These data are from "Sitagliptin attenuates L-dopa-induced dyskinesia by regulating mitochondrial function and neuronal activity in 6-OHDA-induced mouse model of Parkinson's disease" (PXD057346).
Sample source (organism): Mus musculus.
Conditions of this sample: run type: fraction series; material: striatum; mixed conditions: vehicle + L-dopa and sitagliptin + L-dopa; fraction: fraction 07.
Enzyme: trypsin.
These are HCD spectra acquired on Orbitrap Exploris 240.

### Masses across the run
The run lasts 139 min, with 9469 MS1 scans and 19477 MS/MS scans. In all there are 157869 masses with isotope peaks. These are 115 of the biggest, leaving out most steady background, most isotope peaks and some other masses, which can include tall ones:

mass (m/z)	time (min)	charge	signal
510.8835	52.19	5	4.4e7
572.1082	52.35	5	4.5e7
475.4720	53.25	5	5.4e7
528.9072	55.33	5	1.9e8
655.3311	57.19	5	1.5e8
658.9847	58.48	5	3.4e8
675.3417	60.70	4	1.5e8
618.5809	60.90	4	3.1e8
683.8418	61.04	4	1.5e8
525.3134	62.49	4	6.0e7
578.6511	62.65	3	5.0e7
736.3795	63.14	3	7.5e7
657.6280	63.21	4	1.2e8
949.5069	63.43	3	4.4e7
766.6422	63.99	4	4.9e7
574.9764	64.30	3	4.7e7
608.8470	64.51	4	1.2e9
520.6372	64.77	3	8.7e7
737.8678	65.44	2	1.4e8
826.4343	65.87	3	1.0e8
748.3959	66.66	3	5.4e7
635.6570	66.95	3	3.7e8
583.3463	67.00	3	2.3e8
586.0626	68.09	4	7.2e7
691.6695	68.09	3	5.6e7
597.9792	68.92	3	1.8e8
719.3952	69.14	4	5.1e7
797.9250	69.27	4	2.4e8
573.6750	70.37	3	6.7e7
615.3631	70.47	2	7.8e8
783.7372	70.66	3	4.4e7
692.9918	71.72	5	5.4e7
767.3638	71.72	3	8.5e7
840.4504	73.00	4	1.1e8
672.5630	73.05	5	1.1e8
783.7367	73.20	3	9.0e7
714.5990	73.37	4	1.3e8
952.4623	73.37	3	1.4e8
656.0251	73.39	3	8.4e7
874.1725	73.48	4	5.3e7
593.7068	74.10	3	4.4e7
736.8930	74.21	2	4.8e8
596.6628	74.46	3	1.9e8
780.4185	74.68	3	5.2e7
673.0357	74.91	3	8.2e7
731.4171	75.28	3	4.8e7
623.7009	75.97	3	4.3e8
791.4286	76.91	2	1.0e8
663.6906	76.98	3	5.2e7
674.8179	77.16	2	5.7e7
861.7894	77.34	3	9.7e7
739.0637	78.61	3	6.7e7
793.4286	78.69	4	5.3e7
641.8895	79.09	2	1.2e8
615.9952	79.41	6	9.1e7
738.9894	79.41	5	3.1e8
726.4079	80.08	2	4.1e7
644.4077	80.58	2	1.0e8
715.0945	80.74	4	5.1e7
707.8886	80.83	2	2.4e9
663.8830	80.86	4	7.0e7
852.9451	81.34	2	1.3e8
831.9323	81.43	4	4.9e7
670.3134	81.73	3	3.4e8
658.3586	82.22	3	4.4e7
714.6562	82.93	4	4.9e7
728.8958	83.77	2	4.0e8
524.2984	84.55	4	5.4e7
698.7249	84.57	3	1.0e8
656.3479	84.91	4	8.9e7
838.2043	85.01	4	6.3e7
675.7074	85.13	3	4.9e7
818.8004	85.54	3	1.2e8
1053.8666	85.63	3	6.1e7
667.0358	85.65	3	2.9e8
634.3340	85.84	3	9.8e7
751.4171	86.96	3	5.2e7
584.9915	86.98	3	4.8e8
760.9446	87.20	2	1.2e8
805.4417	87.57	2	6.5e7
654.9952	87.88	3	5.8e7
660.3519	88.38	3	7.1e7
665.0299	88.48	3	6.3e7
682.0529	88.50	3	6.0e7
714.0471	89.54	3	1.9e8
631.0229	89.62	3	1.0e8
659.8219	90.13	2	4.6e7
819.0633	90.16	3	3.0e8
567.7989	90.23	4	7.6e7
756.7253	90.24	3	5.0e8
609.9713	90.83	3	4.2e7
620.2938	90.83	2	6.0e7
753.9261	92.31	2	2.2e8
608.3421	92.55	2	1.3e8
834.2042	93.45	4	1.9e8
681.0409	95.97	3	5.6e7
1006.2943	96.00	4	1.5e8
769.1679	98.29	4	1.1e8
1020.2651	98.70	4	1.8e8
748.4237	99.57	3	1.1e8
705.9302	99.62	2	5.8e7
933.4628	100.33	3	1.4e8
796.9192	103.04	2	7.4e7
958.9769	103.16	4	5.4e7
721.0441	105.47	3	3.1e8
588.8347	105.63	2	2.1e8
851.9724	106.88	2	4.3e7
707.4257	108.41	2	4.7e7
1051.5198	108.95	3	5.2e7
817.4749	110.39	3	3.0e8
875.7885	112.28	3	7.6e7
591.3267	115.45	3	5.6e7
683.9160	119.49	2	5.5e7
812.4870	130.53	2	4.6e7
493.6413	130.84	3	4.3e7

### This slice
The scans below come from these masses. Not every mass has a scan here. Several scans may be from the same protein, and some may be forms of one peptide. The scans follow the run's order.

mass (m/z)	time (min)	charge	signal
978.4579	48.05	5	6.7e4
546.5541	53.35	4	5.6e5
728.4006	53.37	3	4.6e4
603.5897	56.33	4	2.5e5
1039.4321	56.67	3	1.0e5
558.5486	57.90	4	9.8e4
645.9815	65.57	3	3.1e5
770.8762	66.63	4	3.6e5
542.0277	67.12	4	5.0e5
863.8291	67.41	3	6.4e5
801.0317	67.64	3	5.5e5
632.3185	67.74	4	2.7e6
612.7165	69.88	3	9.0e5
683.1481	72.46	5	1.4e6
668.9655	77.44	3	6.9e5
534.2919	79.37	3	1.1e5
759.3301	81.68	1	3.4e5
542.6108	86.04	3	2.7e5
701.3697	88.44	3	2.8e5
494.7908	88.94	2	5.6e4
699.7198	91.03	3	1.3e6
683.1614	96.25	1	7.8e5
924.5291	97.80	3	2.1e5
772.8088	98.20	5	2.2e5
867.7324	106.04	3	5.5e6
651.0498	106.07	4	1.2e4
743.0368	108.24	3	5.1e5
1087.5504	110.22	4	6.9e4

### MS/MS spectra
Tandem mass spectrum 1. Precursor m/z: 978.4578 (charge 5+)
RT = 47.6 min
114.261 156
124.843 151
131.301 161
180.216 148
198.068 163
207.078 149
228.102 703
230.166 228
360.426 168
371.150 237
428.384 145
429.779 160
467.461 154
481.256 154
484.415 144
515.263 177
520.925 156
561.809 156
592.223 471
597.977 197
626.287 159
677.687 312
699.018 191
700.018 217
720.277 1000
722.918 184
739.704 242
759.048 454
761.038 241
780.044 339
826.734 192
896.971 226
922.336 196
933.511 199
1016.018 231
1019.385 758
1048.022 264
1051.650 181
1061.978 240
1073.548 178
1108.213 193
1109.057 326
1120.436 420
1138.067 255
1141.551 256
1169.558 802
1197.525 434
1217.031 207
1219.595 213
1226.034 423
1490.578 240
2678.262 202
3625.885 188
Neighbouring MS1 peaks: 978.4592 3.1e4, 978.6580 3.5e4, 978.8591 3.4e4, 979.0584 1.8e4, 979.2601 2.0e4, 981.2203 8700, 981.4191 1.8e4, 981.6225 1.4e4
Possible sequences: {"[TMT6plex]-REFM[Oxidation]PK[TMT6plex]PVNMSSTDAN[Deamidated]GVGPSSSSK[TMT6plex]TPGTDTPSDQPC[Carbamidomethyl]C[Carbamidomethyl]R at M+1": "toss-up, 55%", "[TMT6plex]-REFM[Oxidation]PK[TMT6plex]PVN[Deamidated]MSSTDAN[Deamidated]GVGPSSSSK[TMT6plex]TPGTDTPSDQPC[Carbamidomethyl]C[Carbamidomethyl]R": "long shot, 15%", "[TMT6plex]-REFMPK[TMT6plex]PVN[Deamidated]M[Oxidation]SSTDAN[Deamidated]GVGPSSSSK[TMT6plex]TPGTDTPSDQPC[Carbamidomethyl]C[Carbamidomethyl]R": "long shot, 10%", "[TMT6plex]-REFM[Oxidation]PK[TMT6plex]PVN[Deamidated]MSSTDANGVGPSSSSK[TMT6plex]TPGTDTPSDQPC[Carbamidomethyl]C[Carbamidomethyl]R at M+1": "long shot, 5%", "something else": "long shot, 15%"}
Assigned peaks for the leading candidate: {"y5": 720.277, "b17²⁺": 1169.558, "y8": 1019.385, "y4": 592.223, "y20²⁺": 1197.525, "y21²⁺": 1226.034, "y9": 1120.436, "b17³⁺": 780.044, "b14²⁺": 1048.022, "b16³⁺": 761.038, "y13": 1490.578, "y17²⁺": 1061.978, "int. PGTD": 371.150, "whole tag": 230.166, "y21-H2O²⁺": 1217.031, "b21": 2678.262, "b11³⁺": 597.977, "y7": 922.336, "b14³⁺": 699.018}

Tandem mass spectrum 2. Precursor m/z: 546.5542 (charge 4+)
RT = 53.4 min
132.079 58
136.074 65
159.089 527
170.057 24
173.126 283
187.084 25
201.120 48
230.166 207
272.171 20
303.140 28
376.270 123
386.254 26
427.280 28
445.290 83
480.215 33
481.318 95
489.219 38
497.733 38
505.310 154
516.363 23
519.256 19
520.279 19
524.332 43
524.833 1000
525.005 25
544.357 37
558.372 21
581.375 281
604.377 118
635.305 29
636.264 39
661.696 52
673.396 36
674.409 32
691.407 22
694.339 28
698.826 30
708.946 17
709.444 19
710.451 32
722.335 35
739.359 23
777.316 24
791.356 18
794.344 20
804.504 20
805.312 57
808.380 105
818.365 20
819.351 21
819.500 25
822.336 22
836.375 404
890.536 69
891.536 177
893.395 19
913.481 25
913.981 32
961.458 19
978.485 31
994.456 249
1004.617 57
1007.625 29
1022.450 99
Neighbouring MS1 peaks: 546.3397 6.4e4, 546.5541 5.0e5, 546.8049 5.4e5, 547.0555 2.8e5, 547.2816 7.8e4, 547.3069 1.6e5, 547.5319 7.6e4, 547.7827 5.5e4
Possible sequences: {"SLYRDSNWISK[TMT6plex]VEK[TMT6plex]": "near certain, 99%"}
Assigned peaks: {"y5²⁺": 524.833, "immonium W": 159.089, "b7": 836.375, "a2": 173.126, "y6²⁺": 581.375, "a8": 994.456, "whole tag": 230.166, "y2": 505.310, "y1": 376.270, "y3": 604.377, "a7": 808.380, "b8": 1022.450, "y4²⁺": 481.318, "int. SK[TMT6plex]": 445.290, "immonium Y": 136.074, "y12³⁺": 661.696, "b2": 201.120, "int. SK[TMT6plex]V": 544.357, "int. SK[TMT6plex]VE": 673.396, "b6": 722.335, "y7²⁺": 674.409, "b5": 635.305, "a6": 694.339, "int. SK[TMT6plex]-H2O": 427.280, "int. ISK[TMT6plex]": 558.372, "b7-NH3": 819.351, "b7-H2O": 818.365, "b4": 520.279}

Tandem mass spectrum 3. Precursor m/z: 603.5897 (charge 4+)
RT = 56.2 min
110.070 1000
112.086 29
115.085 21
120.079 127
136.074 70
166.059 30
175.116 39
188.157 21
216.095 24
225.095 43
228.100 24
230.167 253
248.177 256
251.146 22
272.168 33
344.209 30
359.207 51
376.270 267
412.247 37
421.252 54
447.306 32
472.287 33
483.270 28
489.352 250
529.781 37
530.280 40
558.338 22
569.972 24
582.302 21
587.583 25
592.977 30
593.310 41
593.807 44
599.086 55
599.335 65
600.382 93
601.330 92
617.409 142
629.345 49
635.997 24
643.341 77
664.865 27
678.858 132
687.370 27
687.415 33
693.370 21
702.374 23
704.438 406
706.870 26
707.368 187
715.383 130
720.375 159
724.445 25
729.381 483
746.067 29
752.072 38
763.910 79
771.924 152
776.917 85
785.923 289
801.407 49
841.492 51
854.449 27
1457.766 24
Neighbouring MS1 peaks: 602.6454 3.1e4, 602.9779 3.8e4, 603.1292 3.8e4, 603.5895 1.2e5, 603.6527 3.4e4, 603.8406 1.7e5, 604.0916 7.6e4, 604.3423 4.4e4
Possible sequences: {"[TMT6plex]-ELEEATRQVATLHSQLK[TMT6plex]": "near certain, 99%"}
Assigned peaks: {"immonium H": 110.070, "b11²⁺": 729.381, "y4": 704.438, "b12²⁺": 785.923, "y1": 376.270, "whole tag": 230.167, "y2": 489.352, "b11-H2O²⁺": 720.375, "y3": 617.409, "b10²⁺": 678.858, "y3-NH3": 600.382, "b3": 601.330, "b12-H2O²⁺": 776.917, "b9²⁺": 643.341, "prec-NH3⁴⁺": 599.335, "prec-H2O⁴⁺": 599.086, "y5²⁺": 421.252, "b1": 359.207, "y13²⁺": 841.492, "b5": 801.407, "b8²⁺": 593.807, "int. HS": 225.095, "b7²⁺ iso1": 530.280, "b7²⁺": 529.781, "y5-H2O²⁺": 412.247, "b2": 472.287, "y4-NH3": 687.415, "y4-NH3²⁺": 344.209, "immonium R-NH3": 112.086, "b13²⁺": 854.449, "int. SQ": 216.095, "b13³⁺": 569.972, "b11": 1457.766, "int. LH": 251.146}

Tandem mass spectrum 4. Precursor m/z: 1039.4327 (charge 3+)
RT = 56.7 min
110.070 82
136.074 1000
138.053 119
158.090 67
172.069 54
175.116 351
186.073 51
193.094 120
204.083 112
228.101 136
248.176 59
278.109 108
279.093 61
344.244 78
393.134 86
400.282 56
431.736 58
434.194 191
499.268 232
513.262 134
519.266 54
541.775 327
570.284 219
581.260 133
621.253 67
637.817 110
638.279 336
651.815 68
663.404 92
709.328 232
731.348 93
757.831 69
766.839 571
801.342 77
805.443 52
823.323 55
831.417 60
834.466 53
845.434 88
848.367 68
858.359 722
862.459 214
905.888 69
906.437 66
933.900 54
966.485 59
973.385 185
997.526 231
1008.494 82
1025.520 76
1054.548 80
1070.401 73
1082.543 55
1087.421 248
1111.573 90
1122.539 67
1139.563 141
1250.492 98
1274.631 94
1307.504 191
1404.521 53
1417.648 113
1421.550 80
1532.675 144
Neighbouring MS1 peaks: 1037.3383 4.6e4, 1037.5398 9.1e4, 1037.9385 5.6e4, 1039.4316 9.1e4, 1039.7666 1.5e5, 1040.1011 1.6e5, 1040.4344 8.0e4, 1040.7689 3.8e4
Possible sequences: {"[TMT6plex]-R[Methyl]GAYGGGYGGYDDYNGYNDGYGFGSDR": "very likely, 90%"}
Assigned peaks: {"immonium Y": 136.074, "y8": 858.359, "b13²⁺": 766.839, "y1": 175.116, "y6": 638.279, "b9²⁺": 541.775, "y10": 1087.421, "b12²⁺": 709.328, "a8": 997.526, "b10²⁺": 570.284, "b7": 862.459, "y12": 1307.504, "y4": 434.194, "y9": 973.385, "b13": 1532.675, "b10": 1139.563, "b8²⁺": 513.262, "y5": 581.260, "b12": 1417.648, "int. YN": 278.109, "y11": 1250.492, "a10": 1111.573, "b7-NH3": 845.434, "int. DYN": 393.134, "b8-NH3": 1008.494, "y13": 1421.550, "a9": 1054.548, "y7": 801.342, "b8": 1025.520, "y10-NH3": 1070.401, "b13-H2O²⁺": 757.831, "b11²⁺": 651.815, "b14²⁺": 848.367, "b10-NH3": 1122.539, "y1-NH3": 158.090, "y6-NH3": 621.253, "int. YD": 279.093, "b7²⁺": 431.736, "b1": 400.282, "b9": 1082.543, "int. NG": 172.069, "b16²⁺": 933.900, "a7": 834.466, "y13-NH3": 1404.521, "b6": 805.443}

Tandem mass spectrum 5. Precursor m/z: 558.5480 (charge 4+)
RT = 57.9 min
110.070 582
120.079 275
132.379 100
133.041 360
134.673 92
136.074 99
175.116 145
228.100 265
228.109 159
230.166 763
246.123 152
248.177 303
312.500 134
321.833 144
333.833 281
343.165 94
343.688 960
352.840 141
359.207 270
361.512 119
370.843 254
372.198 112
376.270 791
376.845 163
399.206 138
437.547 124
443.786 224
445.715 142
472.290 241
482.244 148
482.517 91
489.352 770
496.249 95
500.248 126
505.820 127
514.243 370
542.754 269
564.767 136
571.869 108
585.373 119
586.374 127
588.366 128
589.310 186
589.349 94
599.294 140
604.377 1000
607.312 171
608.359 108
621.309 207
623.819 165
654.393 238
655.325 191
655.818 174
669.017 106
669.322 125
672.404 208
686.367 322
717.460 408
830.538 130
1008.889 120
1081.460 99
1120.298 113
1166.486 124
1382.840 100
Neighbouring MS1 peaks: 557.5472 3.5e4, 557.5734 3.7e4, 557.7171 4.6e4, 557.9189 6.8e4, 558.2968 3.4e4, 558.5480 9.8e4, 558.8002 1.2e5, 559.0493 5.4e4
Possible sequences: {"[TMT6plex]-NRAN[Deamidated]GM[Oxidation]HTLC[Carbamidomethyl]LLDIK[TMT6plex]": "very likely, 85%", "[TMT6plex]-N[Deamidated]RANGM[Oxidation]HTLC[Carbamidomethyl]LLDIK[TMT6plex]": "long shot, 10%"}
Assigned peaks for the leading candidate: {"y3": 604.377, "b4²⁺": 343.688, "y1": 376.270, "y2": 489.352, "whole tag": 230.166, "immonium H": 110.070, "y4": 717.460, "b7²⁺": 514.243, "immonium C(cam)": 133.041, "b4": 686.367, "b9²⁺": 621.309, "b8³⁺": 376.845, "b6²⁺": 445.715, "b8²⁺": 564.767, "y5": 830.538, "b5²⁺": 372.198, "b7³⁺": 343.165}

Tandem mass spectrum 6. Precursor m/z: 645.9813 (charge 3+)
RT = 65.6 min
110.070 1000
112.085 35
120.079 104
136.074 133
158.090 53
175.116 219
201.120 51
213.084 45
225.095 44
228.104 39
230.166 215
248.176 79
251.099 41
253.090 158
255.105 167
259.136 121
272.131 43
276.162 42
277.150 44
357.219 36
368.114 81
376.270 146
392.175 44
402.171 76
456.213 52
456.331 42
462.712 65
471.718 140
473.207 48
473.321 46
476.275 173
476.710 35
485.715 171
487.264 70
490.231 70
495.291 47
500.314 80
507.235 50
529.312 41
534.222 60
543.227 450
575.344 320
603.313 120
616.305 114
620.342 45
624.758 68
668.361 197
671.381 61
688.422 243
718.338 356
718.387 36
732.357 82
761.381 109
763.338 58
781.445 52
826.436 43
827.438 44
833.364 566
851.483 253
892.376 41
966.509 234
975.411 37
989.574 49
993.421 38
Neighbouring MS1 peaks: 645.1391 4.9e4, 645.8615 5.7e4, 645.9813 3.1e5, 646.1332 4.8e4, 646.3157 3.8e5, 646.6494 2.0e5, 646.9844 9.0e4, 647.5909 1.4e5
Possible sequences: {"DRFAIDDHDYLVSLTR": "near certain, 99%"}
Assigned peaks: {"immonium H": 110.070, "b7": 833.364, "b9²⁺": 543.227, "b6": 718.338, "y5": 575.344, "y7": 851.483, "y6": 688.422, "y8": 966.509, "y1": 175.116, "y4": 476.275, "b8²⁺": 485.715, "b2-NH3": 255.105, "int. DH": 253.090, "immonium Y": 136.074, "y2-NH3": 259.136, "b5": 603.313, "immonium F": 120.079, "int. DDH": 368.114, "b3-NH3": 402.171, "b4": 490.231, "b10²⁺": 624.758, "b9-H2O²⁺": 534.222, "y1-NH3": 158.090, "int. SL": 201.120, "b4-NH3": 473.207, "int. DH-CO": 225.095, "int. YL": 277.150, "int. DYL": 392.175, "b2": 272.131, "y2": 276.162, "immonium R-NH3": 112.085, "b8-H2O²⁺": 476.710}

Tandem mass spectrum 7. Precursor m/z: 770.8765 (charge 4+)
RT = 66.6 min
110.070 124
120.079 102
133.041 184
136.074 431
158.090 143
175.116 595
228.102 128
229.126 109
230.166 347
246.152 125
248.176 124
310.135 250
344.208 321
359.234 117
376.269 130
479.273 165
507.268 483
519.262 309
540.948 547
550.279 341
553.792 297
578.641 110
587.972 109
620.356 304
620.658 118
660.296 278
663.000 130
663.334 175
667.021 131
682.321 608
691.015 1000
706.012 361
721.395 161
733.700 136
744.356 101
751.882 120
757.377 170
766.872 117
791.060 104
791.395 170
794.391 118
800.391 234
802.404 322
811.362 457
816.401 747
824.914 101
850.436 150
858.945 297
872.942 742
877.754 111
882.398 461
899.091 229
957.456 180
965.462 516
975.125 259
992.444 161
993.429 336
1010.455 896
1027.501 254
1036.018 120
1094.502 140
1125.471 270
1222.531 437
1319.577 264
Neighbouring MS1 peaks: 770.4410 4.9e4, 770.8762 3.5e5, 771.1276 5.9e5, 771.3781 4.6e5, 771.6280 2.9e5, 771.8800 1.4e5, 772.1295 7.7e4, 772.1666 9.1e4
Possible sequences: {"[TMT6plex]-NYITEDELRRELPPDQAEYC[Carbamidomethyl]IAR": "near certain, 99%"}
Assigned peaks: {"b15³⁺": 691.015, "y8": 1010.455, "b11-NH3²⁺": 816.401, "b12-NH3²⁺": 872.942, "y5": 682.321, "y1": 175.116, "b6": 965.462, "b2": 507.268, "y7": 882.398, "y6": 811.362, "y10": 1222.531, "immonium Y": 136.074, "y17³⁺": 706.012, "whole tag": 230.166, "b11³⁺": 550.279, "y8-NH3": 993.429, "b1": 344.208, "y4": 519.262, "y11²⁺": 660.296, "y9": 1125.471, "y11": 1319.577, "b15-NH3²⁺": 1027.501, "int. PPD": 310.135, "b18³⁺": 800.391, "immonium C(cam)": 133.041, "y16³⁺ iso1": 663.334, "b17³⁺": 757.377, "a2": 479.273, "b4": 721.395, "y8-H2O": 992.444, "b5": 850.436, "y1-NH3": 158.090, "b7": 1094.502, "b16³⁺": 733.700, "y16³⁺": 663.000, "y2": 246.152, "b10-NH3²⁺": 751.882, "b15²⁺": 1036.018, "y3": 359.234, "b12³⁺": 587.972, "y2-NH3": 229.126, "y18³⁺": 744.356, "b11²⁺": 824.914}

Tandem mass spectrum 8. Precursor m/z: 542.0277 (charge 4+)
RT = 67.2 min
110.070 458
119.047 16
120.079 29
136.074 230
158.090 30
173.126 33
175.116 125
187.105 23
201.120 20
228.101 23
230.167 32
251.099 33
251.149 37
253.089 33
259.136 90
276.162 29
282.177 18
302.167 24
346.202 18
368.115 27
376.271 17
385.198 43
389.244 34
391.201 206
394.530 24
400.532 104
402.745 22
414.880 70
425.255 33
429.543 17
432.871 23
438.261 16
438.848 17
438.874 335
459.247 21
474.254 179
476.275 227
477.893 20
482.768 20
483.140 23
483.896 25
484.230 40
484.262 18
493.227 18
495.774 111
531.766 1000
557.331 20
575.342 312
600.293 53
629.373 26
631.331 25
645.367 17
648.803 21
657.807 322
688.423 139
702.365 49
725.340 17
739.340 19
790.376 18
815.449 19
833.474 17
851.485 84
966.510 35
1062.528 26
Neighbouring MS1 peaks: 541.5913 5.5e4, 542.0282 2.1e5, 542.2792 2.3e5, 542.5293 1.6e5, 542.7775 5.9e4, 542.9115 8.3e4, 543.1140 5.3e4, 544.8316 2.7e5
Compared with scan 6, the neutral mass is about 229.16 Da heavier. The peaks in common include that scan's y1, y2, y4, y5, y6, y7 and y8. Moved by the same mass, divided by the ion's charge: scan 6's b7 to 1062.528, b8²⁺ to 600.293, b9²⁺ to 657.807, b10²⁺ to 739.340.
Possible sequences: {"[TMT6plex]-DRFAIDDHDYLVSLTR": "near certain, 99%"}
Assigned peaks: {"b7²⁺": 531.766, "immonium H": 110.070, "b9³⁺": 438.874, "b9²⁺": 657.807, "y5": 575.342, "immonium Y": 136.074, "y4": 476.275, "b6²⁺": 474.254, "y6": 688.423, "y1": 175.116, "b8³⁺": 400.532, "y2-NH3": 259.136, "y7": 851.485, "b8²⁺": 600.293, "b4-NH3": 702.365, "b2²⁺": 251.149, "y8": 966.510, "y3": 389.244, "int. DH": 253.089, "int. SL-CO": 173.126, "whole tag": 230.167, "y1-NH3": 158.090, "y2": 276.162, "immonium F": 120.079, "int. DDH": 368.115, "b7": 1062.528, "b3-NH3": 631.331, "int. SLT": 302.167, "int. VS": 187.105, "int. DDHD": 483.140, "y4-NH3": 459.247, "b9-H2O²⁺": 648.803, "y5-H2O": 557.331, "int. SL": 201.120, "b5-NH3": 815.449, "b10²⁺": 739.340, "b10³⁺": 493.227, "b2-NH3": 484.262, "y7-H2O": 833.474}

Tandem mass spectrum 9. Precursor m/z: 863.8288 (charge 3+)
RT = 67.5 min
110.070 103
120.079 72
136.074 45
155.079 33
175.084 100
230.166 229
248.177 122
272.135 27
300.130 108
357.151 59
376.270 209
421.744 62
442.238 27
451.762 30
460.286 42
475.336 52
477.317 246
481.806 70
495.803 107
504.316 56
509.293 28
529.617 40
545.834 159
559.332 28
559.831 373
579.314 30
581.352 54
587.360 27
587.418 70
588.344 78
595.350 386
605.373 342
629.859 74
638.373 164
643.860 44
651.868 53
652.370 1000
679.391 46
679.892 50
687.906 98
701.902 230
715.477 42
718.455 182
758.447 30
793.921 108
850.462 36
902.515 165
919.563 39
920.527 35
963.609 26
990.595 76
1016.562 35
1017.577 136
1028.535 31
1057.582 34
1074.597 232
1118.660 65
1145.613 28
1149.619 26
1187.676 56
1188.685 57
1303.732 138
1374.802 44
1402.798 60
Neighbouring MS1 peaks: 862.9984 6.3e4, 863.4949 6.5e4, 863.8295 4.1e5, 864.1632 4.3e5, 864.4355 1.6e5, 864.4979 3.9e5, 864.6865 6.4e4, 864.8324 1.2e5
Possible sequences: {"[TMT6plex]-K[TMT6plex]QFGAQANVIGPW[Oxidation]IQTK[TMT6plex]": "likely, 75%", "something else": "long shot, 25%"}
Assigned peaks: {"b8²⁺": 652.370, "b7²⁺": 595.350, "b6²⁺": 559.831, "y3": 605.373, "y2": 477.317, "y7": 1074.597, "b9²⁺": 701.902, "whole tag": 230.166, "y1": 376.270, "y4": 718.455, "y5-H2O": 902.515, "b8": 1303.732, "y6": 1017.577, "int. PW[Oxidation]": 300.130, "b5²⁺": 495.803, "y3-NH3": 588.344, "b5": 990.595, "immonium F": 120.079, "b1": 587.418, "b6": 1118.660, "b9": 1402.798, "int. GPW[Oxidation]": 357.151, "y8 iso1": 1188.685, "y8": 1187.676, "b8-NH3²⁺": 643.860, "a9": 1374.802, "b4²⁺": 460.286, "b2": 715.477, "b4": 919.563, "y5": 920.527, "int. GP": 155.079, "b10²⁺": 758.447, "y5-H2O²⁺": 451.762, "y6²⁺": 509.293, "y3-H2O": 587.360, "int. PW[Oxidation]-CO": 272.135}

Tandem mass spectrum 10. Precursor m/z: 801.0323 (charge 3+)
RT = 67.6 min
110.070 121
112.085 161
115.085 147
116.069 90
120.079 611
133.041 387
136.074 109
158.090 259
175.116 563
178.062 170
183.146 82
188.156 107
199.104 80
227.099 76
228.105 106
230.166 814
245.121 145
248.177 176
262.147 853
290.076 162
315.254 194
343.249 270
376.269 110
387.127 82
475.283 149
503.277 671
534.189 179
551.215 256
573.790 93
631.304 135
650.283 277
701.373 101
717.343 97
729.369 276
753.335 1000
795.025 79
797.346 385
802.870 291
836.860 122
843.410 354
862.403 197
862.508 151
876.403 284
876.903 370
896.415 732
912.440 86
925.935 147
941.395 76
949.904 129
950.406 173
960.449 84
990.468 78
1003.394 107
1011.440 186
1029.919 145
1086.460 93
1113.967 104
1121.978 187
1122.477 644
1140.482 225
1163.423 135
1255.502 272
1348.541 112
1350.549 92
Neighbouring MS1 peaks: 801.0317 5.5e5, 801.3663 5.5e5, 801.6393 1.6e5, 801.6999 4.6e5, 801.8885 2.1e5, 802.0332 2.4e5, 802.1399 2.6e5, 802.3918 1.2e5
Possible sequences: {"[TMT6plex]-LC[Carbamidomethyl]PENFRDEDVFVC[Carbamidomethyl]ESR": "near certain, 99%"}
Assigned peaks: {"b10²⁺": 753.335, "y2": 262.147, "whole tag": 230.166, "y7": 896.415, "b2": 503.277, "y9-H2O": 1122.477, "immonium F": 120.079, "y1": 175.116, "immonium C(cam)": 133.041, "y6": 797.346, "b12²⁺ iso1": 876.903, "b5": 843.410, "b11²⁺": 802.870, "b12²⁺": 876.403, "y5": 650.283, "b4": 729.369, "y10": 1255.502, "b1": 343.249, "y1-NH3": 158.090, "y4": 551.215, "y9": 1140.482, "a1": 315.254, "y8": 1011.440, "y4-NH3": 534.189, "y15²⁺ iso1": 950.406, "int. C[Carbamidomethyl]E": 290.076, "immonium R-NH3": 112.085, "a2": 475.283, "b13²⁺": 925.935, "y2-NH3": 245.121, "y16²⁺": 1029.919, "b8²⁺": 631.304, "y15²⁺": 949.904, "y13²⁺": 836.860, "a4": 701.373, "b7²⁺": 573.790, "int. C[Carbamidomethyl]PE": 387.127, "int. PE-CO": 199.104, "prec-H2O³⁺": 795.025, "b6": 990.468, "y15-NH3²⁺": 941.395, "int. PE": 227.099}

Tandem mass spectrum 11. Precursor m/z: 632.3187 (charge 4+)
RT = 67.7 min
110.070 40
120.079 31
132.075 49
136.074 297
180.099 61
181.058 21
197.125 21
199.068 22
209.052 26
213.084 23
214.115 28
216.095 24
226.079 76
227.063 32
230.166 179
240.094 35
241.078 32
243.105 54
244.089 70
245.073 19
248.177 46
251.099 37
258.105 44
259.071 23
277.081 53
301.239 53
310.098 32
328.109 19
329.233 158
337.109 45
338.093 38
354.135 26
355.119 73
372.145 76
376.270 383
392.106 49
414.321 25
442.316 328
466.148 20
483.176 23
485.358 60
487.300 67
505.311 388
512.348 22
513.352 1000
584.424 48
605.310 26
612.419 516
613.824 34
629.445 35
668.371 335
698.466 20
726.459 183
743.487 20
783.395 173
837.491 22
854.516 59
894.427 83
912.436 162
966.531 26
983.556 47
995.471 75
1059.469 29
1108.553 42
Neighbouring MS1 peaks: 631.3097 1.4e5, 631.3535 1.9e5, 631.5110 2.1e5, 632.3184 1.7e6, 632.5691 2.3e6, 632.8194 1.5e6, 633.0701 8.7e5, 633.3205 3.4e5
Possible sequences: {"[TMT6plex]-VLAVNQENEQLM[Oxidation]EDYEK[TMT6plex]": "near certain, 99%"}
Assigned peaks: {"b3": 513.352, "b4": 612.419, "y2": 505.311, "y1": 376.270, "y3": 668.371, "b2": 442.316, "immonium Y": 136.074, "b5": 726.459, "whole tag": 230.166, "y4": 783.395, "y5": 912.436, "b1": 329.233, "y5-H2O": 894.427, "int. NQE": 372.145, "int. EN-H2O": 226.079, "y6-CH4SO": 995.471, "int. EN": 244.089, "y2-H2O": 487.300, "a3": 485.358, "b6": 854.516, "int. NQ": 243.105, "a1": 301.239, "int. M[Oxidation]E": 277.081, "int. M[Oxidation]ED": 392.106, "a4": 584.424, "b7": 983.556, "int. QE": 258.105, "y7-CH4SO": 1108.553, "int. QE-H2O": 240.094, "int. ED-H2O": 227.063, "y6": 1059.469, "int. VN": 214.115, "int. NQE-H2O": 354.135, "b7-NH3": 966.531, "a2": 414.321, "int. EN-CO": 216.095, "int. M[Oxidation]E-H2O": 259.071, "b6-NH3": 837.491, "a5": 698.466, "int. ED": 245.073}

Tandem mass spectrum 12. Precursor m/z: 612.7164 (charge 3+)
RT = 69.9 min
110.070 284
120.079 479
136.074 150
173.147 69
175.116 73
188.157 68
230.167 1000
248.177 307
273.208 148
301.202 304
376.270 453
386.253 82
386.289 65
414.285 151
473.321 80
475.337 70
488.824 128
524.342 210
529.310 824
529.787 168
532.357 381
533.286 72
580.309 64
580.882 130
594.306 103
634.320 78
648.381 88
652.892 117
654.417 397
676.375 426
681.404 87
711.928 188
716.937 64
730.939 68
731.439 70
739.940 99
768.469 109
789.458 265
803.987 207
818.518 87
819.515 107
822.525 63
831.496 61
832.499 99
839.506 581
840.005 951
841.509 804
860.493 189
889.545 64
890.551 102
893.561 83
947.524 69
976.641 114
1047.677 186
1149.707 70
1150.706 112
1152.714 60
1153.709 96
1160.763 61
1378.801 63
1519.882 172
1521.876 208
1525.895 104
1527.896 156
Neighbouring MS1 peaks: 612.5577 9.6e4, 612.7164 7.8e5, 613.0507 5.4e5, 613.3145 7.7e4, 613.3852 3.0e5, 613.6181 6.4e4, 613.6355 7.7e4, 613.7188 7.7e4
Possible sequences: {"[TMT6plex]-ALDFIASK[TMT6plex]GVK[TMT6plex]": "near certain, 99%"}
Assigned peaks: {"whole tag": 230.167, "b3": 529.310, "immonium F": 120.079, "y1": 376.270, "b4": 676.375, "y8²⁺": 654.417, "y3": 532.357, "b1": 301.202, "b5": 789.458, "y6²⁺": 524.342, "b6": 860.493, "y9²⁺": 711.928, "y6": 1047.677, "b2": 414.285, "a1": 273.208, "y7²⁺": 580.882, "y5²⁺": 488.824, "b8²⁺": 652.892, "y5": 976.641, "y10²⁺": 768.469, "a6": 832.499, "a4": 648.381, "b9²⁺": 681.404, "b10²⁺ iso1": 731.439, "y2": 475.337, "b7": 947.524, "b10²⁺": 730.939, "a2": 386.289, "y7": 1160.763}

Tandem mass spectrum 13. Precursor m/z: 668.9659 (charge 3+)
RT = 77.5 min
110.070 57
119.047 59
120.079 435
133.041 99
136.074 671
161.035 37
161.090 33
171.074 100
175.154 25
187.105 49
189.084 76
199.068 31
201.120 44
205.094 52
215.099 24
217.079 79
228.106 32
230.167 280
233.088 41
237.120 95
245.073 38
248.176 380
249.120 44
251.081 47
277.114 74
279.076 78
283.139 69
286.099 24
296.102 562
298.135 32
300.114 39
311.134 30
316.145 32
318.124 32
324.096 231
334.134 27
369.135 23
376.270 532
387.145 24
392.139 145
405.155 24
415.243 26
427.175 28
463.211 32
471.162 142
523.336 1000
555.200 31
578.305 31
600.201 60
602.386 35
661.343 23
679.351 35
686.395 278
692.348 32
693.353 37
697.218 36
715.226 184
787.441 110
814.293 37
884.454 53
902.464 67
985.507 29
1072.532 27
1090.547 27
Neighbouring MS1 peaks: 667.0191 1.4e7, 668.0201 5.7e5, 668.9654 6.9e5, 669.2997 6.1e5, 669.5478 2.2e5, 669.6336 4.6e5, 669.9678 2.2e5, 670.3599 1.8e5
Possible sequences: {"C[Carbamidomethyl]YFEDVTSTDTYFK[TMT6plex]": "near certain, 99%"}
Assigned peaks: {"y2": 523.336, "immonium Y": 136.074, "a2": 296.102, "y1": 376.270, "immonium F": 120.079, "whole tag": 230.167, "y3": 686.395, "b2": 324.096, "b5": 715.226, "int. FED": 392.139, "b3": 471.162, "y4": 787.441, "int. TS-H2O": 171.074, "a1": 133.041, "int. TD": 217.079, "int. TS": 189.084, "int. FE": 277.114, "int. YF-CO": 283.139, "y5": 902.464, "b4": 600.201, "y5-H2O": 884.454, "int. DV-CO": 187.105, "int. FE-CO": 249.120, "int. VT": 201.120, "int. TDT-H2O": 300.114, "int. ED": 245.073, "b6": 814.293, "b5-H2O": 697.218, "int. TS-CO": 161.090, "int. DVT-H2O": 298.135, "int. TDT": 318.124, "int. DVT": 316.145, "int. YFED": 555.200, "int. TD-H2O": 199.068, "int. YF": 311.134, "y6-H2O": 985.507, "y7": 1090.547, "y7-H2O": 1072.532, "int. DV": 215.099, "int. TSTD": 405.155}

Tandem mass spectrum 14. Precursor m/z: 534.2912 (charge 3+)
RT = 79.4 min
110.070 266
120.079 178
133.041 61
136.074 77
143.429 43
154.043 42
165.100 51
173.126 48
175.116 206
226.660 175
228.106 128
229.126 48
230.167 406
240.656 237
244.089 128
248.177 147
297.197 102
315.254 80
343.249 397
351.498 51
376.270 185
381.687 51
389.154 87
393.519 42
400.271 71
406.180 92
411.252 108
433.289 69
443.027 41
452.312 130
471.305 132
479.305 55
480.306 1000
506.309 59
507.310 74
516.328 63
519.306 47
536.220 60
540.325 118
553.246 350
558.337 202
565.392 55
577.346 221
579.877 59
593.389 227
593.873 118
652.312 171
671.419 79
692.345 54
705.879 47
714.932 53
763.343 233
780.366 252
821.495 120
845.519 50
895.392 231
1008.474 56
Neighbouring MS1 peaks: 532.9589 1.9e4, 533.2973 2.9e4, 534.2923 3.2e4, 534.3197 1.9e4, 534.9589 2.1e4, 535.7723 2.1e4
Possible sequences: {"[TMT6plex]-LHLLDQVFC[Carbamidomethyl]AR": "near certain, 99%"}
Assigned peaks: {"b2": 480.306, "whole tag": 230.167, "b1": 343.249, "y4": 553.246, "immonium H": 110.070, "y6": 780.366, "b2²⁺": 240.656, "y6-NH3": 763.343, "y7": 895.392, "b3": 593.389, "y1": 175.116, "immonium F": 120.079, "y5": 652.312, "a2": 452.312, "int. DQ": 244.089, "b5": 821.495, "b5²⁺": 411.252, "b3²⁺": 297.197, "y3": 406.180, "y3-NH3": 389.154, "a1": 315.254, "immonium C(cam)": 133.041, "y4-NH3": 536.220, "y8": 1008.474, "a3": 565.392, "y2-NH3": 229.126}

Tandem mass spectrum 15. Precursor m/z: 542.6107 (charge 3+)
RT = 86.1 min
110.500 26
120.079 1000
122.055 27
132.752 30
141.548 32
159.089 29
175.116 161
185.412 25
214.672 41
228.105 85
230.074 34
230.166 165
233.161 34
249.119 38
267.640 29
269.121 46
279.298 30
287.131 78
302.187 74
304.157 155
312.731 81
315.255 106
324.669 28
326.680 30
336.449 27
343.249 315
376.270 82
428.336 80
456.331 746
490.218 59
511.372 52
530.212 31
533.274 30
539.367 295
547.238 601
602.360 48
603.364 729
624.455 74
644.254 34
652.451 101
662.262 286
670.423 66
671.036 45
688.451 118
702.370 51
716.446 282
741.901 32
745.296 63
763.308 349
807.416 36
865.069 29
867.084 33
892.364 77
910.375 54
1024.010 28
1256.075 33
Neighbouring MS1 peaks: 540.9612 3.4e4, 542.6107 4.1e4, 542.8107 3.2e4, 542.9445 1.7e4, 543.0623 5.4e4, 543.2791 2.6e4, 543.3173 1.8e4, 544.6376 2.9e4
Possible sequences: {"[TMT6plex]-IIM[Oxidation]LFTDGGEER": "near certain, 99%"}
Assigned peaks: {"immonium F": 120.079, "b2": 456.331, "b3": 603.364, "y5": 547.238, "y7": 763.308, "b1": 343.249, "b3-CH4SO": 539.367, "y6": 662.262, "b4": 716.446, "whole tag": 230.166, "y1": 175.116, "y2": 304.157, "a4": 688.451, "a1": 315.255, "b4-CH4SO": 652.451, "a2": 428.336, "y2-NH3": 287.131, "y8-H2O": 892.364, "y7-H2O": 745.296, "y4": 490.218, "y8": 910.375, "int. FT": 249.119, "int. DGG": 230.074, "y6-H2O": 644.254, "y5-NH3": 530.212}

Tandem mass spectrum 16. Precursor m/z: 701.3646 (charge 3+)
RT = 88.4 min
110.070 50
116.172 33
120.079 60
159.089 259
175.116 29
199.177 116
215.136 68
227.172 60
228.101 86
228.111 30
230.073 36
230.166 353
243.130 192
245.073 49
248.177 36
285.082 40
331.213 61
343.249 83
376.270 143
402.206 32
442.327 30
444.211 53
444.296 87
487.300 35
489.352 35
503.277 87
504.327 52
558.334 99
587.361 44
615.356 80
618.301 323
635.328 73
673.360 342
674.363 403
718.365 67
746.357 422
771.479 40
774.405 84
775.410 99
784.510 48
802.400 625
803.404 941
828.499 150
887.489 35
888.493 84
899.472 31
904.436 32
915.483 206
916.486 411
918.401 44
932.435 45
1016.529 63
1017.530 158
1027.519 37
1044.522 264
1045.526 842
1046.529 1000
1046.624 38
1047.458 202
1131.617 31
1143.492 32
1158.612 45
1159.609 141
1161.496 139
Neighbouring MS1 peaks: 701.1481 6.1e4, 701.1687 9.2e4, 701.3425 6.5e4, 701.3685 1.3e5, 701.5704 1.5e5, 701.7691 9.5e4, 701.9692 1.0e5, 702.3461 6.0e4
Possible sequences: {"[TMT6plex]-IC[Carbamidomethyl]DQWDNLGALT[Dehydrated]QK[TMT6plex]": "very likely, 90%"}
Assigned peaks: {"b4": 746.357, "whole tag": 230.166, "b3": 618.301, "immonium W": 159.089, "b6": 1047.458, "y6": 828.499, "y1": 376.270, "b7": 1161.496, "b2": 503.277, "b1": 343.249, "a4": 718.365, "y2": 504.327, "b5": 932.435, "y3": 587.361, "y5": 771.479, "y2-NH3": 487.300, "b7-H2O": 1143.492, "a5": 904.436}

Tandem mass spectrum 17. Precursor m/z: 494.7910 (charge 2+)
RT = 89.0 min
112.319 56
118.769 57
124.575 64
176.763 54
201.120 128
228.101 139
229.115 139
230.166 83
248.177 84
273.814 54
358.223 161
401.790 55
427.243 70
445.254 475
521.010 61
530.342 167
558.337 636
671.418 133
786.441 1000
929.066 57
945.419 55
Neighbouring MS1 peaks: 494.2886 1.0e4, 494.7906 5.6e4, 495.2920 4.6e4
Possible sequences: {"[TMT6plex]-QSLLDLA": "very likely, 95%"}
Assigned peaks: {"b5": 786.441, "b3": 558.337, "b2": 445.254, "a3": 530.342, "b1": 358.223, "int. LD": 229.115, "b4": 671.418, "int. SL": 201.120, "whole tag": 230.166, "b2-H2O": 427.243}

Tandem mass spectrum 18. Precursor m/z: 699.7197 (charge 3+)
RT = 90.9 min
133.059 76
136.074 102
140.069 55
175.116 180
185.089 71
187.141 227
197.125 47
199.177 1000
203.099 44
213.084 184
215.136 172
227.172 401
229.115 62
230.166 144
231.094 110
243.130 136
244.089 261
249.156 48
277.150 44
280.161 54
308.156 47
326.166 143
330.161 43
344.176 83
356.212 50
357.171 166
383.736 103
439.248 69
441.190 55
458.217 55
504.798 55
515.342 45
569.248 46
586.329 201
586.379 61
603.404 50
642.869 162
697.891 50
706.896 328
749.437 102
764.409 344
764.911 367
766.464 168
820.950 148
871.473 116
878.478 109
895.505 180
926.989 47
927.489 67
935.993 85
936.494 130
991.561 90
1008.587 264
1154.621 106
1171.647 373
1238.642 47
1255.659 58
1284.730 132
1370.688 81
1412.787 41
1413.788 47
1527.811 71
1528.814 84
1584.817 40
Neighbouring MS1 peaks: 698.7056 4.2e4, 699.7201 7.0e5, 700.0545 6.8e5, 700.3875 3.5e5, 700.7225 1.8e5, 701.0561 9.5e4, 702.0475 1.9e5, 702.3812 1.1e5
Possible sequences: {"LLETIDQLYLEYAK[TMT6plex]R": "near certain, 99%"}
Assigned peaks: {"a2": 199.177, "b2": 227.172, "y7": 1171.647, "y10²⁺ iso1": 764.911, "y10²⁺": 764.409, "y9²⁺": 706.896, "y6": 1008.587, "int. DQ": 244.089, "int. TI-CO": 187.141, "y7²⁺": 586.329, "int. ET-H2O": 213.084, "y1": 175.116, "y5": 895.505, "int. TI": 215.136, "y4": 766.464, "int. IDQ": 357.171, "y8²⁺": 642.869, "y11²⁺": 820.950, "whole tag": 230.166, "int. LET-H2O": 326.166, "int. LE": 243.130, "y8": 1284.730, "y13²⁺ iso1": 936.494, "y12²⁺": 871.473, "int. ET": 231.094, "y5-NH3": 878.478, "y7-NH3": 1154.621, "y4²⁺": 383.736, "y4-NH3": 749.437, "immonium Y": 136.074, "y6-NH3": 991.561, "y13²⁺": 935.993, "y10 iso1": 1528.814, "int. LET": 344.176, "y10": 1527.811, "b4-H2O": 439.248, "y13-NH3²⁺": 927.489, "int. ID": 229.115, "y3-NH3": 586.379, "y6²⁺": 504.798, "int. TIDQ": 458.217, "y9-H2O²⁺": 697.891, "b3": 356.212, "y3": 603.404, "int. LY-CO": 249.156, "int. TI-H2O": 197.125, "y9 iso1": 1413.788, "y13-H2O²⁺": 926.989, "int. YLEY": 569.248, "y2-NH3": 515.342, "int. ET-CO": 203.099, "int. LY": 277.150, "int. TID": 330.161, "y9": 1412.787}

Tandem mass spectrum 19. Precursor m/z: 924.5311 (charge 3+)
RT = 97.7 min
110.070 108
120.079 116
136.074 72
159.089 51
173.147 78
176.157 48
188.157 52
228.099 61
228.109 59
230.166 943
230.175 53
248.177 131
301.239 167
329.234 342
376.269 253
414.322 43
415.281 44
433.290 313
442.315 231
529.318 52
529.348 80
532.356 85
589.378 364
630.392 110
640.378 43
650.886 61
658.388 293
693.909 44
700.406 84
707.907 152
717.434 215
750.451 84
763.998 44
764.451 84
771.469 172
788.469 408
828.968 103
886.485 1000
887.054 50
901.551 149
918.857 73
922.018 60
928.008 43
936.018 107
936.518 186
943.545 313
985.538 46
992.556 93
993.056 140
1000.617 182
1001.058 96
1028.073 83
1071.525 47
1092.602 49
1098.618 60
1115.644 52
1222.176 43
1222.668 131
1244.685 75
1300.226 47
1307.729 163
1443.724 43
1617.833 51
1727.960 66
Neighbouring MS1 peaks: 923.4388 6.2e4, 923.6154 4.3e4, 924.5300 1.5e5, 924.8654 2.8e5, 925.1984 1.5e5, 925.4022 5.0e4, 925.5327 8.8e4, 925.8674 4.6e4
Possible sequences: unassigned

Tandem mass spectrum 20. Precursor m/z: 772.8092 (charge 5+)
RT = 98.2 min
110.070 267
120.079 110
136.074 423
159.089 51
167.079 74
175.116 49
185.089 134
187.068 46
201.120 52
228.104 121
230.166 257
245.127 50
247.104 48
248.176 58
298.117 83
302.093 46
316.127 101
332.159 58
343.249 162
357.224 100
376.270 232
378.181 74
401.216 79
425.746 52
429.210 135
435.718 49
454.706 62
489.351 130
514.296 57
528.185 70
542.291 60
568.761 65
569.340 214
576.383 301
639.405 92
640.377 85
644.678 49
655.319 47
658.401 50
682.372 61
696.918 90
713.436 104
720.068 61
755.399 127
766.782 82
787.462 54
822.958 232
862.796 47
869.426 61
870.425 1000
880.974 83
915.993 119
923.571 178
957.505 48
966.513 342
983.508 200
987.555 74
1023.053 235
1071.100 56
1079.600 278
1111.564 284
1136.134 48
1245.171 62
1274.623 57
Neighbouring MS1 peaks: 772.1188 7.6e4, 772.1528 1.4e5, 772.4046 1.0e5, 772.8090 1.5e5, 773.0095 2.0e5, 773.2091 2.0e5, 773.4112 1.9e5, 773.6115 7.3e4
Possible sequences: {"[TMT6plex]-LPEADDIQYPSMLLLTADHDDRVVPLHSLK[TMT6plex]": "near certain, 99%"}
Assigned peaks: {"b6": 870.425, "immonium Y": 136.074, "y15²⁺": 966.513, "y3": 576.383, "b8": 1111.564, "y17²⁺": 1079.600, "immonium H": 110.070, "whole tag": 230.166, "y16²⁺": 1023.053, "y1": 376.270, "y12²⁺": 822.958, "b3": 569.340, "b7": 983.508, "y6": 923.571, "b1": 343.249, "int. PSML": 429.210, "int. PS": 185.089, "y2": 489.351, "b5": 755.399, "y14²⁺": 915.993, "y4": 713.436, "int. PSM": 316.127, "y4²⁺": 357.224, "y9²⁺": 639.405, "y10²⁺": 696.918, "b4": 640.377, "int. PSM-H2O": 298.117, "int. PS-H2O": 167.079, "int. PEADD": 528.185, "y20²⁺": 1245.171, "y17³⁺": 720.068, "y16³⁺": 682.372, "int. PSMLL": 542.291, "int. SML": 332.159, "b9": 1274.623, "int. SL": 201.120, "int. ML": 245.127, "y15³⁺": 644.678, "y18²⁺": 1136.134, "y15-H2O²⁺": 957.505, "y21³⁺": 862.796, "int. ADD": 302.093, "int. AD": 187.068}

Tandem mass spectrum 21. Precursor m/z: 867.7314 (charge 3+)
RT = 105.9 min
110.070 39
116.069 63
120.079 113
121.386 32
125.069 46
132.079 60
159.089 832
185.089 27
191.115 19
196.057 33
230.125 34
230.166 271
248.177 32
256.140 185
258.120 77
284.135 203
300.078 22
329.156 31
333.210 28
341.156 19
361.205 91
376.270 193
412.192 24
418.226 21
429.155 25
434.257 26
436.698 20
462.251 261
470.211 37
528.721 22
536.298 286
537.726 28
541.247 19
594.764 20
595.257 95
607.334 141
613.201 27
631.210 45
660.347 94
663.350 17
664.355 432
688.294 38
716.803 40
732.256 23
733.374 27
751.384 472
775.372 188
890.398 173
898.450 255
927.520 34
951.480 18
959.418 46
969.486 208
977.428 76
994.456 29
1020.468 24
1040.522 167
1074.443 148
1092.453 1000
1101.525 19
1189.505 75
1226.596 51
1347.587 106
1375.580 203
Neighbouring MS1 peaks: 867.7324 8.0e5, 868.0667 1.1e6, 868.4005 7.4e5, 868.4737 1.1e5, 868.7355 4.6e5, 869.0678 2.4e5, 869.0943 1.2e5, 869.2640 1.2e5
Possible sequences: {"[TMT6plex]-MTPTDDSDPWWAAFSGAC[Carbamidomethyl]K[TMT6plex]": "near certain, 99%"}
Assigned peaks: {"b8": 1092.453, "immonium W": 159.089, "y5": 751.384, "y4": 664.355, "y2": 536.298, "whole tag": 230.166, "b2": 462.251, "y6": 898.450, "y7": 969.486, "b10": 1375.580, "int. PW": 284.135, "y1": 376.270, "b5": 775.372, "int. PW-CO": 256.140, "b6": 890.398, "y8": 1040.522, "b8-H2O": 1074.443, "y3": 607.334, "immonium F": 120.079, "a10": 1347.587, "b4": 660.347, "b1": 361.205, "int. WA": 258.120, "b7": 977.428, "b9": 1189.505, "y9": 1226.596, "b7-H2O": 959.418, "int. PTDDSD": 631.210, "int. PWW": 470.211, "int. WA-CO": 230.125, "int. WAA": 329.156, "a1": 333.210, "y5-H2O": 733.374, "a2": 434.257, "int. PTDD": 429.155, "int. PWWA": 541.247, "y7-H2O": 951.480}

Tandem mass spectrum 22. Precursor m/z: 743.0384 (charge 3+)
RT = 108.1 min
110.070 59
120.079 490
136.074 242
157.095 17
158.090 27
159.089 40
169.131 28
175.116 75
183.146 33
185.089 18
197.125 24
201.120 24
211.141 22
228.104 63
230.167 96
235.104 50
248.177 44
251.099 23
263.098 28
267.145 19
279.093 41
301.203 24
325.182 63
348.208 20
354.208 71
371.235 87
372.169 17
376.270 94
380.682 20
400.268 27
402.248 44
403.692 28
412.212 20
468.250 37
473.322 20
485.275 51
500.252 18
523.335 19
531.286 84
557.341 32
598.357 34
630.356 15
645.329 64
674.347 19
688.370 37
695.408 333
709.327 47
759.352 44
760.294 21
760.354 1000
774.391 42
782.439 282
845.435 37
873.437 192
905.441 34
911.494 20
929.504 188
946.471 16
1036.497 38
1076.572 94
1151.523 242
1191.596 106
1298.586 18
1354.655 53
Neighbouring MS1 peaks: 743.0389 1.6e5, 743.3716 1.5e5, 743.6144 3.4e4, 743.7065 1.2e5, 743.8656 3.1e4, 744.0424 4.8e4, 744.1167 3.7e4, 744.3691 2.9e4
Possible sequences: {"[TMT6plex]-ATENDIYN[Deamidated]FFSPLNPVR": "near certain, 99%"}
Assigned peaks: {"b5": 760.354, "immonium F": 120.079, "y6": 695.408, "y7": 782.439, "immonium Y": 136.074, "b8": 1151.523, "b6": 873.437, "y8": 929.504, "y10": 1191.596, "whole tag": 230.167, "y9": 1076.572, "y3": 371.235, "b3": 531.286, "y1": 175.116, "y3-NH3": 354.208, "b4": 645.329, "int. PLN": 325.182, "y11": 1354.655, "y4": 485.275, "int. FS": 235.104, "b2": 402.248, "int. YN[Deamidated]": 279.093, "b7": 1036.497, "y4-NH3": 468.250, "y5": 598.357, "int. PL-CO": 183.146, "int. N[Deamidated]F": 263.098, "int. PV-CO": 169.131, "y1-NH3": 158.090, "int. PV": 197.125, "b1": 301.203, "int. YN[Deamidated]-CO": 251.099, "int. PL": 211.141, "int. SPLN": 412.212, "y6²⁺": 348.208, "y8-H2O": 911.494, "b9": 1298.586, "int. SP": 185.089, "int. SP-CO": 157.095}

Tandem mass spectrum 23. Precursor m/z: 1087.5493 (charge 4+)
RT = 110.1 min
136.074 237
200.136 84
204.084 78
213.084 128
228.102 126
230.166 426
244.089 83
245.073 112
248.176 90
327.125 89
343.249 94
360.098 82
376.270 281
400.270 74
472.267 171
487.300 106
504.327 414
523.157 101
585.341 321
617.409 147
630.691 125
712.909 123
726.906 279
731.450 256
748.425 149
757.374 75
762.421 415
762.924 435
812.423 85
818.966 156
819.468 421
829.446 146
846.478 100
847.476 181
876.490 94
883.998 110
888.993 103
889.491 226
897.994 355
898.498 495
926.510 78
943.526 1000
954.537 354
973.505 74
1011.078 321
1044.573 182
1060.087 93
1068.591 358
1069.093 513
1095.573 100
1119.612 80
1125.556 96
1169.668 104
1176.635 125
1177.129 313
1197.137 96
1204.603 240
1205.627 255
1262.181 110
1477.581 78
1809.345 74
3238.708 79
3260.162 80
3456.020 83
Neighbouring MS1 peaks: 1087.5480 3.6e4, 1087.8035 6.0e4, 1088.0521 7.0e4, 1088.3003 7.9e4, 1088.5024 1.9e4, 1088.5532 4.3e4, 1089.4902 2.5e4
Possible sequences: {"[TMT6plex]-LGPGEEK[TMT6plex]PWAIGTLLDTN[Deamidated]GLYDEDVC[Carbamidomethyl]TPDNLQK[TMT6plex]": "very likely, 90%"}
Assigned peaks: {"y6": 943.526, "b16²⁺ iso1": 1069.093, "b13²⁺ iso1": 898.498, "b10²⁺ iso1": 762.924, "whole tag": 230.166, "b10²⁺": 762.421, "y2": 504.327, "b16²⁺": 1068.591, "b13²⁺": 897.994, "b14²⁺": 954.537, "b15²⁺": 1011.078, "b7²⁺": 585.341, "b18²⁺ iso1": 1177.129, "y1": 376.270, "b9²⁺": 726.906, "y4": 731.450, "y8": 1204.603, "immonium Y": 136.074, "b13-NH3²⁺": 889.491, "y7": 1044.573, "b12²⁺": 847.476, "y6²⁺": 472.267, "b11²⁺": 818.966, "y3": 617.409, "y5-NH3": 829.446, "int. PD": 213.084, "b18²⁺": 1176.635, "int. DE": 245.073, "y2-NH3": 487.300, "b7": 1169.668, "b13-H2O²⁺": 888.993, "int. YDED": 523.157, "y5": 846.478, "b1": 343.249, "b16-NH3²⁺": 1060.087, "int. PDN": 327.125, "b6": 812.423, "int. DED": 360.098, "b2": 400.270}

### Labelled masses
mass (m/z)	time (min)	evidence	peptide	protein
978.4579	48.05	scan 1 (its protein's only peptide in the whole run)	[TMT6plex]-REFM[Oxidation]PK[TMT6plex]PVNMSSTDAN[Deamidated]GVGPSSSSK[TMT6plex]TPGTDTPSDQPC[Carbamidomethyl]C[Carbamidomethyl]R at M+1 (modification uncertain)	Sh3gl3 (rests on one peptide)
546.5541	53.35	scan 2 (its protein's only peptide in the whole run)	SLYRDSNWISK[TMT6plex]VEK[TMT6plex]	Tfrc (rests on one peptide)
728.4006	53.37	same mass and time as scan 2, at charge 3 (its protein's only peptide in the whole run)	SLYRDSNWISK[TMT6plex]VEK[TMT6plex]	Tfrc (rests on one peptide)
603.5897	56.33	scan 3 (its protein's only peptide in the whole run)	[TMT6plex]-ELEEATRQVATLHSQLK[TMT6plex]	Wwc1 (rests on one peptide)
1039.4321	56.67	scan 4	[TMT6plex]-R[Methyl]GAYGGGYGGYDDYNGYNDGYGFGSDR	Hnrnph1
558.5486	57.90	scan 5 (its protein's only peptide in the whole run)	[TMT6plex]-NRAN[Deamidated]GM[Oxidation]HTLC[Carbamidomethyl]LLDIK[TMT6plex] (site uncertain)	Dph5 (rests on one peptide)
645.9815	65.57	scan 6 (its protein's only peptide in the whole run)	DRFAIDDHDYLVSLTR	Pip4k2c (rests on one peptide)
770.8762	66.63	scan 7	[TMT6plex]-NYITEDELRRELPPDQAEYC[Carbamidomethyl]IAR	Actn1
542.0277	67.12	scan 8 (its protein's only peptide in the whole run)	[TMT6plex]-DRFAIDDHDYLVSLTR	Pip4k2c (rests on one peptide)
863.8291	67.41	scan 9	[TMT6plex]-K[TMT6plex]QFGAQANVIGPW[Oxidation]IQTK[TMT6plex] (uncertain)	Actn1, if the peptide is right
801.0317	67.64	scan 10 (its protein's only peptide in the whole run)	[TMT6plex]-LC[Carbamidomethyl]PENFRDEDVFVC[Carbamidomethyl]ESR	Pbrm1 (rests on one peptide)
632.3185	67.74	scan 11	[TMT6plex]-VLAVNQENEQLM[Oxidation]EDYEK[TMT6plex]	Actn1
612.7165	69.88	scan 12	[TMT6plex]-ALDFIASK[TMT6plex]GVK[TMT6plex]	Actn1 (or a close relative)
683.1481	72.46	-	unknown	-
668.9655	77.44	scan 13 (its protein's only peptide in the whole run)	C[Carbamidomethyl]YFEDVTSTDTYFK[TMT6plex]	Sv2b (rests on one peptide)
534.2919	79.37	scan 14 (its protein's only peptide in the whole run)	[TMT6plex]-LHLLDQVFC[Carbamidomethyl]AR	Fgd1 (rests on one peptide)
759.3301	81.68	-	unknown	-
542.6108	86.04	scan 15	[TMT6plex]-IIM[Oxidation]LFTDGGEER	Cacna2d1
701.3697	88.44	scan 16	[TMT6plex]-IC[Carbamidomethyl]DQWDNLGALT[Dehydrated]QK[TMT6plex]	Actn1
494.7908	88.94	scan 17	[TMT6plex]-QSLLDLA	Bcat2
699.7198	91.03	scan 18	LLETIDQLYLEYAK[TMT6plex]R	Actn1
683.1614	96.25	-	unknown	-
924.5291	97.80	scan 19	unknown	-
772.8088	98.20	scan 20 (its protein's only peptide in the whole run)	[TMT6plex]-LPEADDIQYPSMLLLTADHDDRVVPLHSLK[TMT6plex]	Prep (rests on one peptide)
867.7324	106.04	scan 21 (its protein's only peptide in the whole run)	[TMT6plex]-MTPTDDSDPWWAAFSGAC[Carbamidomethyl]K[TMT6plex]	Acy1 (rests on one peptide)
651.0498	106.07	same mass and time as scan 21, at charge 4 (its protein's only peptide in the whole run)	[TMT6plex]-MTPTDDSDPWWAAFSGAC[Carbamidomethyl]K[TMT6plex]	Acy1 (rests on one peptide)
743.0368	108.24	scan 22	[TMT6plex]-ATENDIYN[Deamidated]FFSPLNPVR	Hnrnph1 (or a close relative)
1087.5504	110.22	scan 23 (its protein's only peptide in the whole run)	[TMT6plex]-LGPGEEK[TMT6plex]PWAIGTLLDTN[Deamidated]GLYDEDVC[Carbamidomethyl]TPDNLQK[TMT6plex]	Smpd3 (rests on one peptide)

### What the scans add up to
- Scans 4 and 22: 2 peptides of Heterogeneous nuclear ribonucleoprotein H (Hnrnph1, O35737). These scans cover residues 233-259 and 300-316 of its 449 residues. 1 of the peptides could also come from a close relative.
- Scans 7, 11, 12, 16 and 18: 5 peptides of Alpha-actinin-1 (Actn1, Q7TPR4). These scans cover residues 96-106, 265-281, 479-492, 503-517 and 841-863 of its 892 residues. 1 of the peptides could also come from a close relative. Scan 9 may belong here too.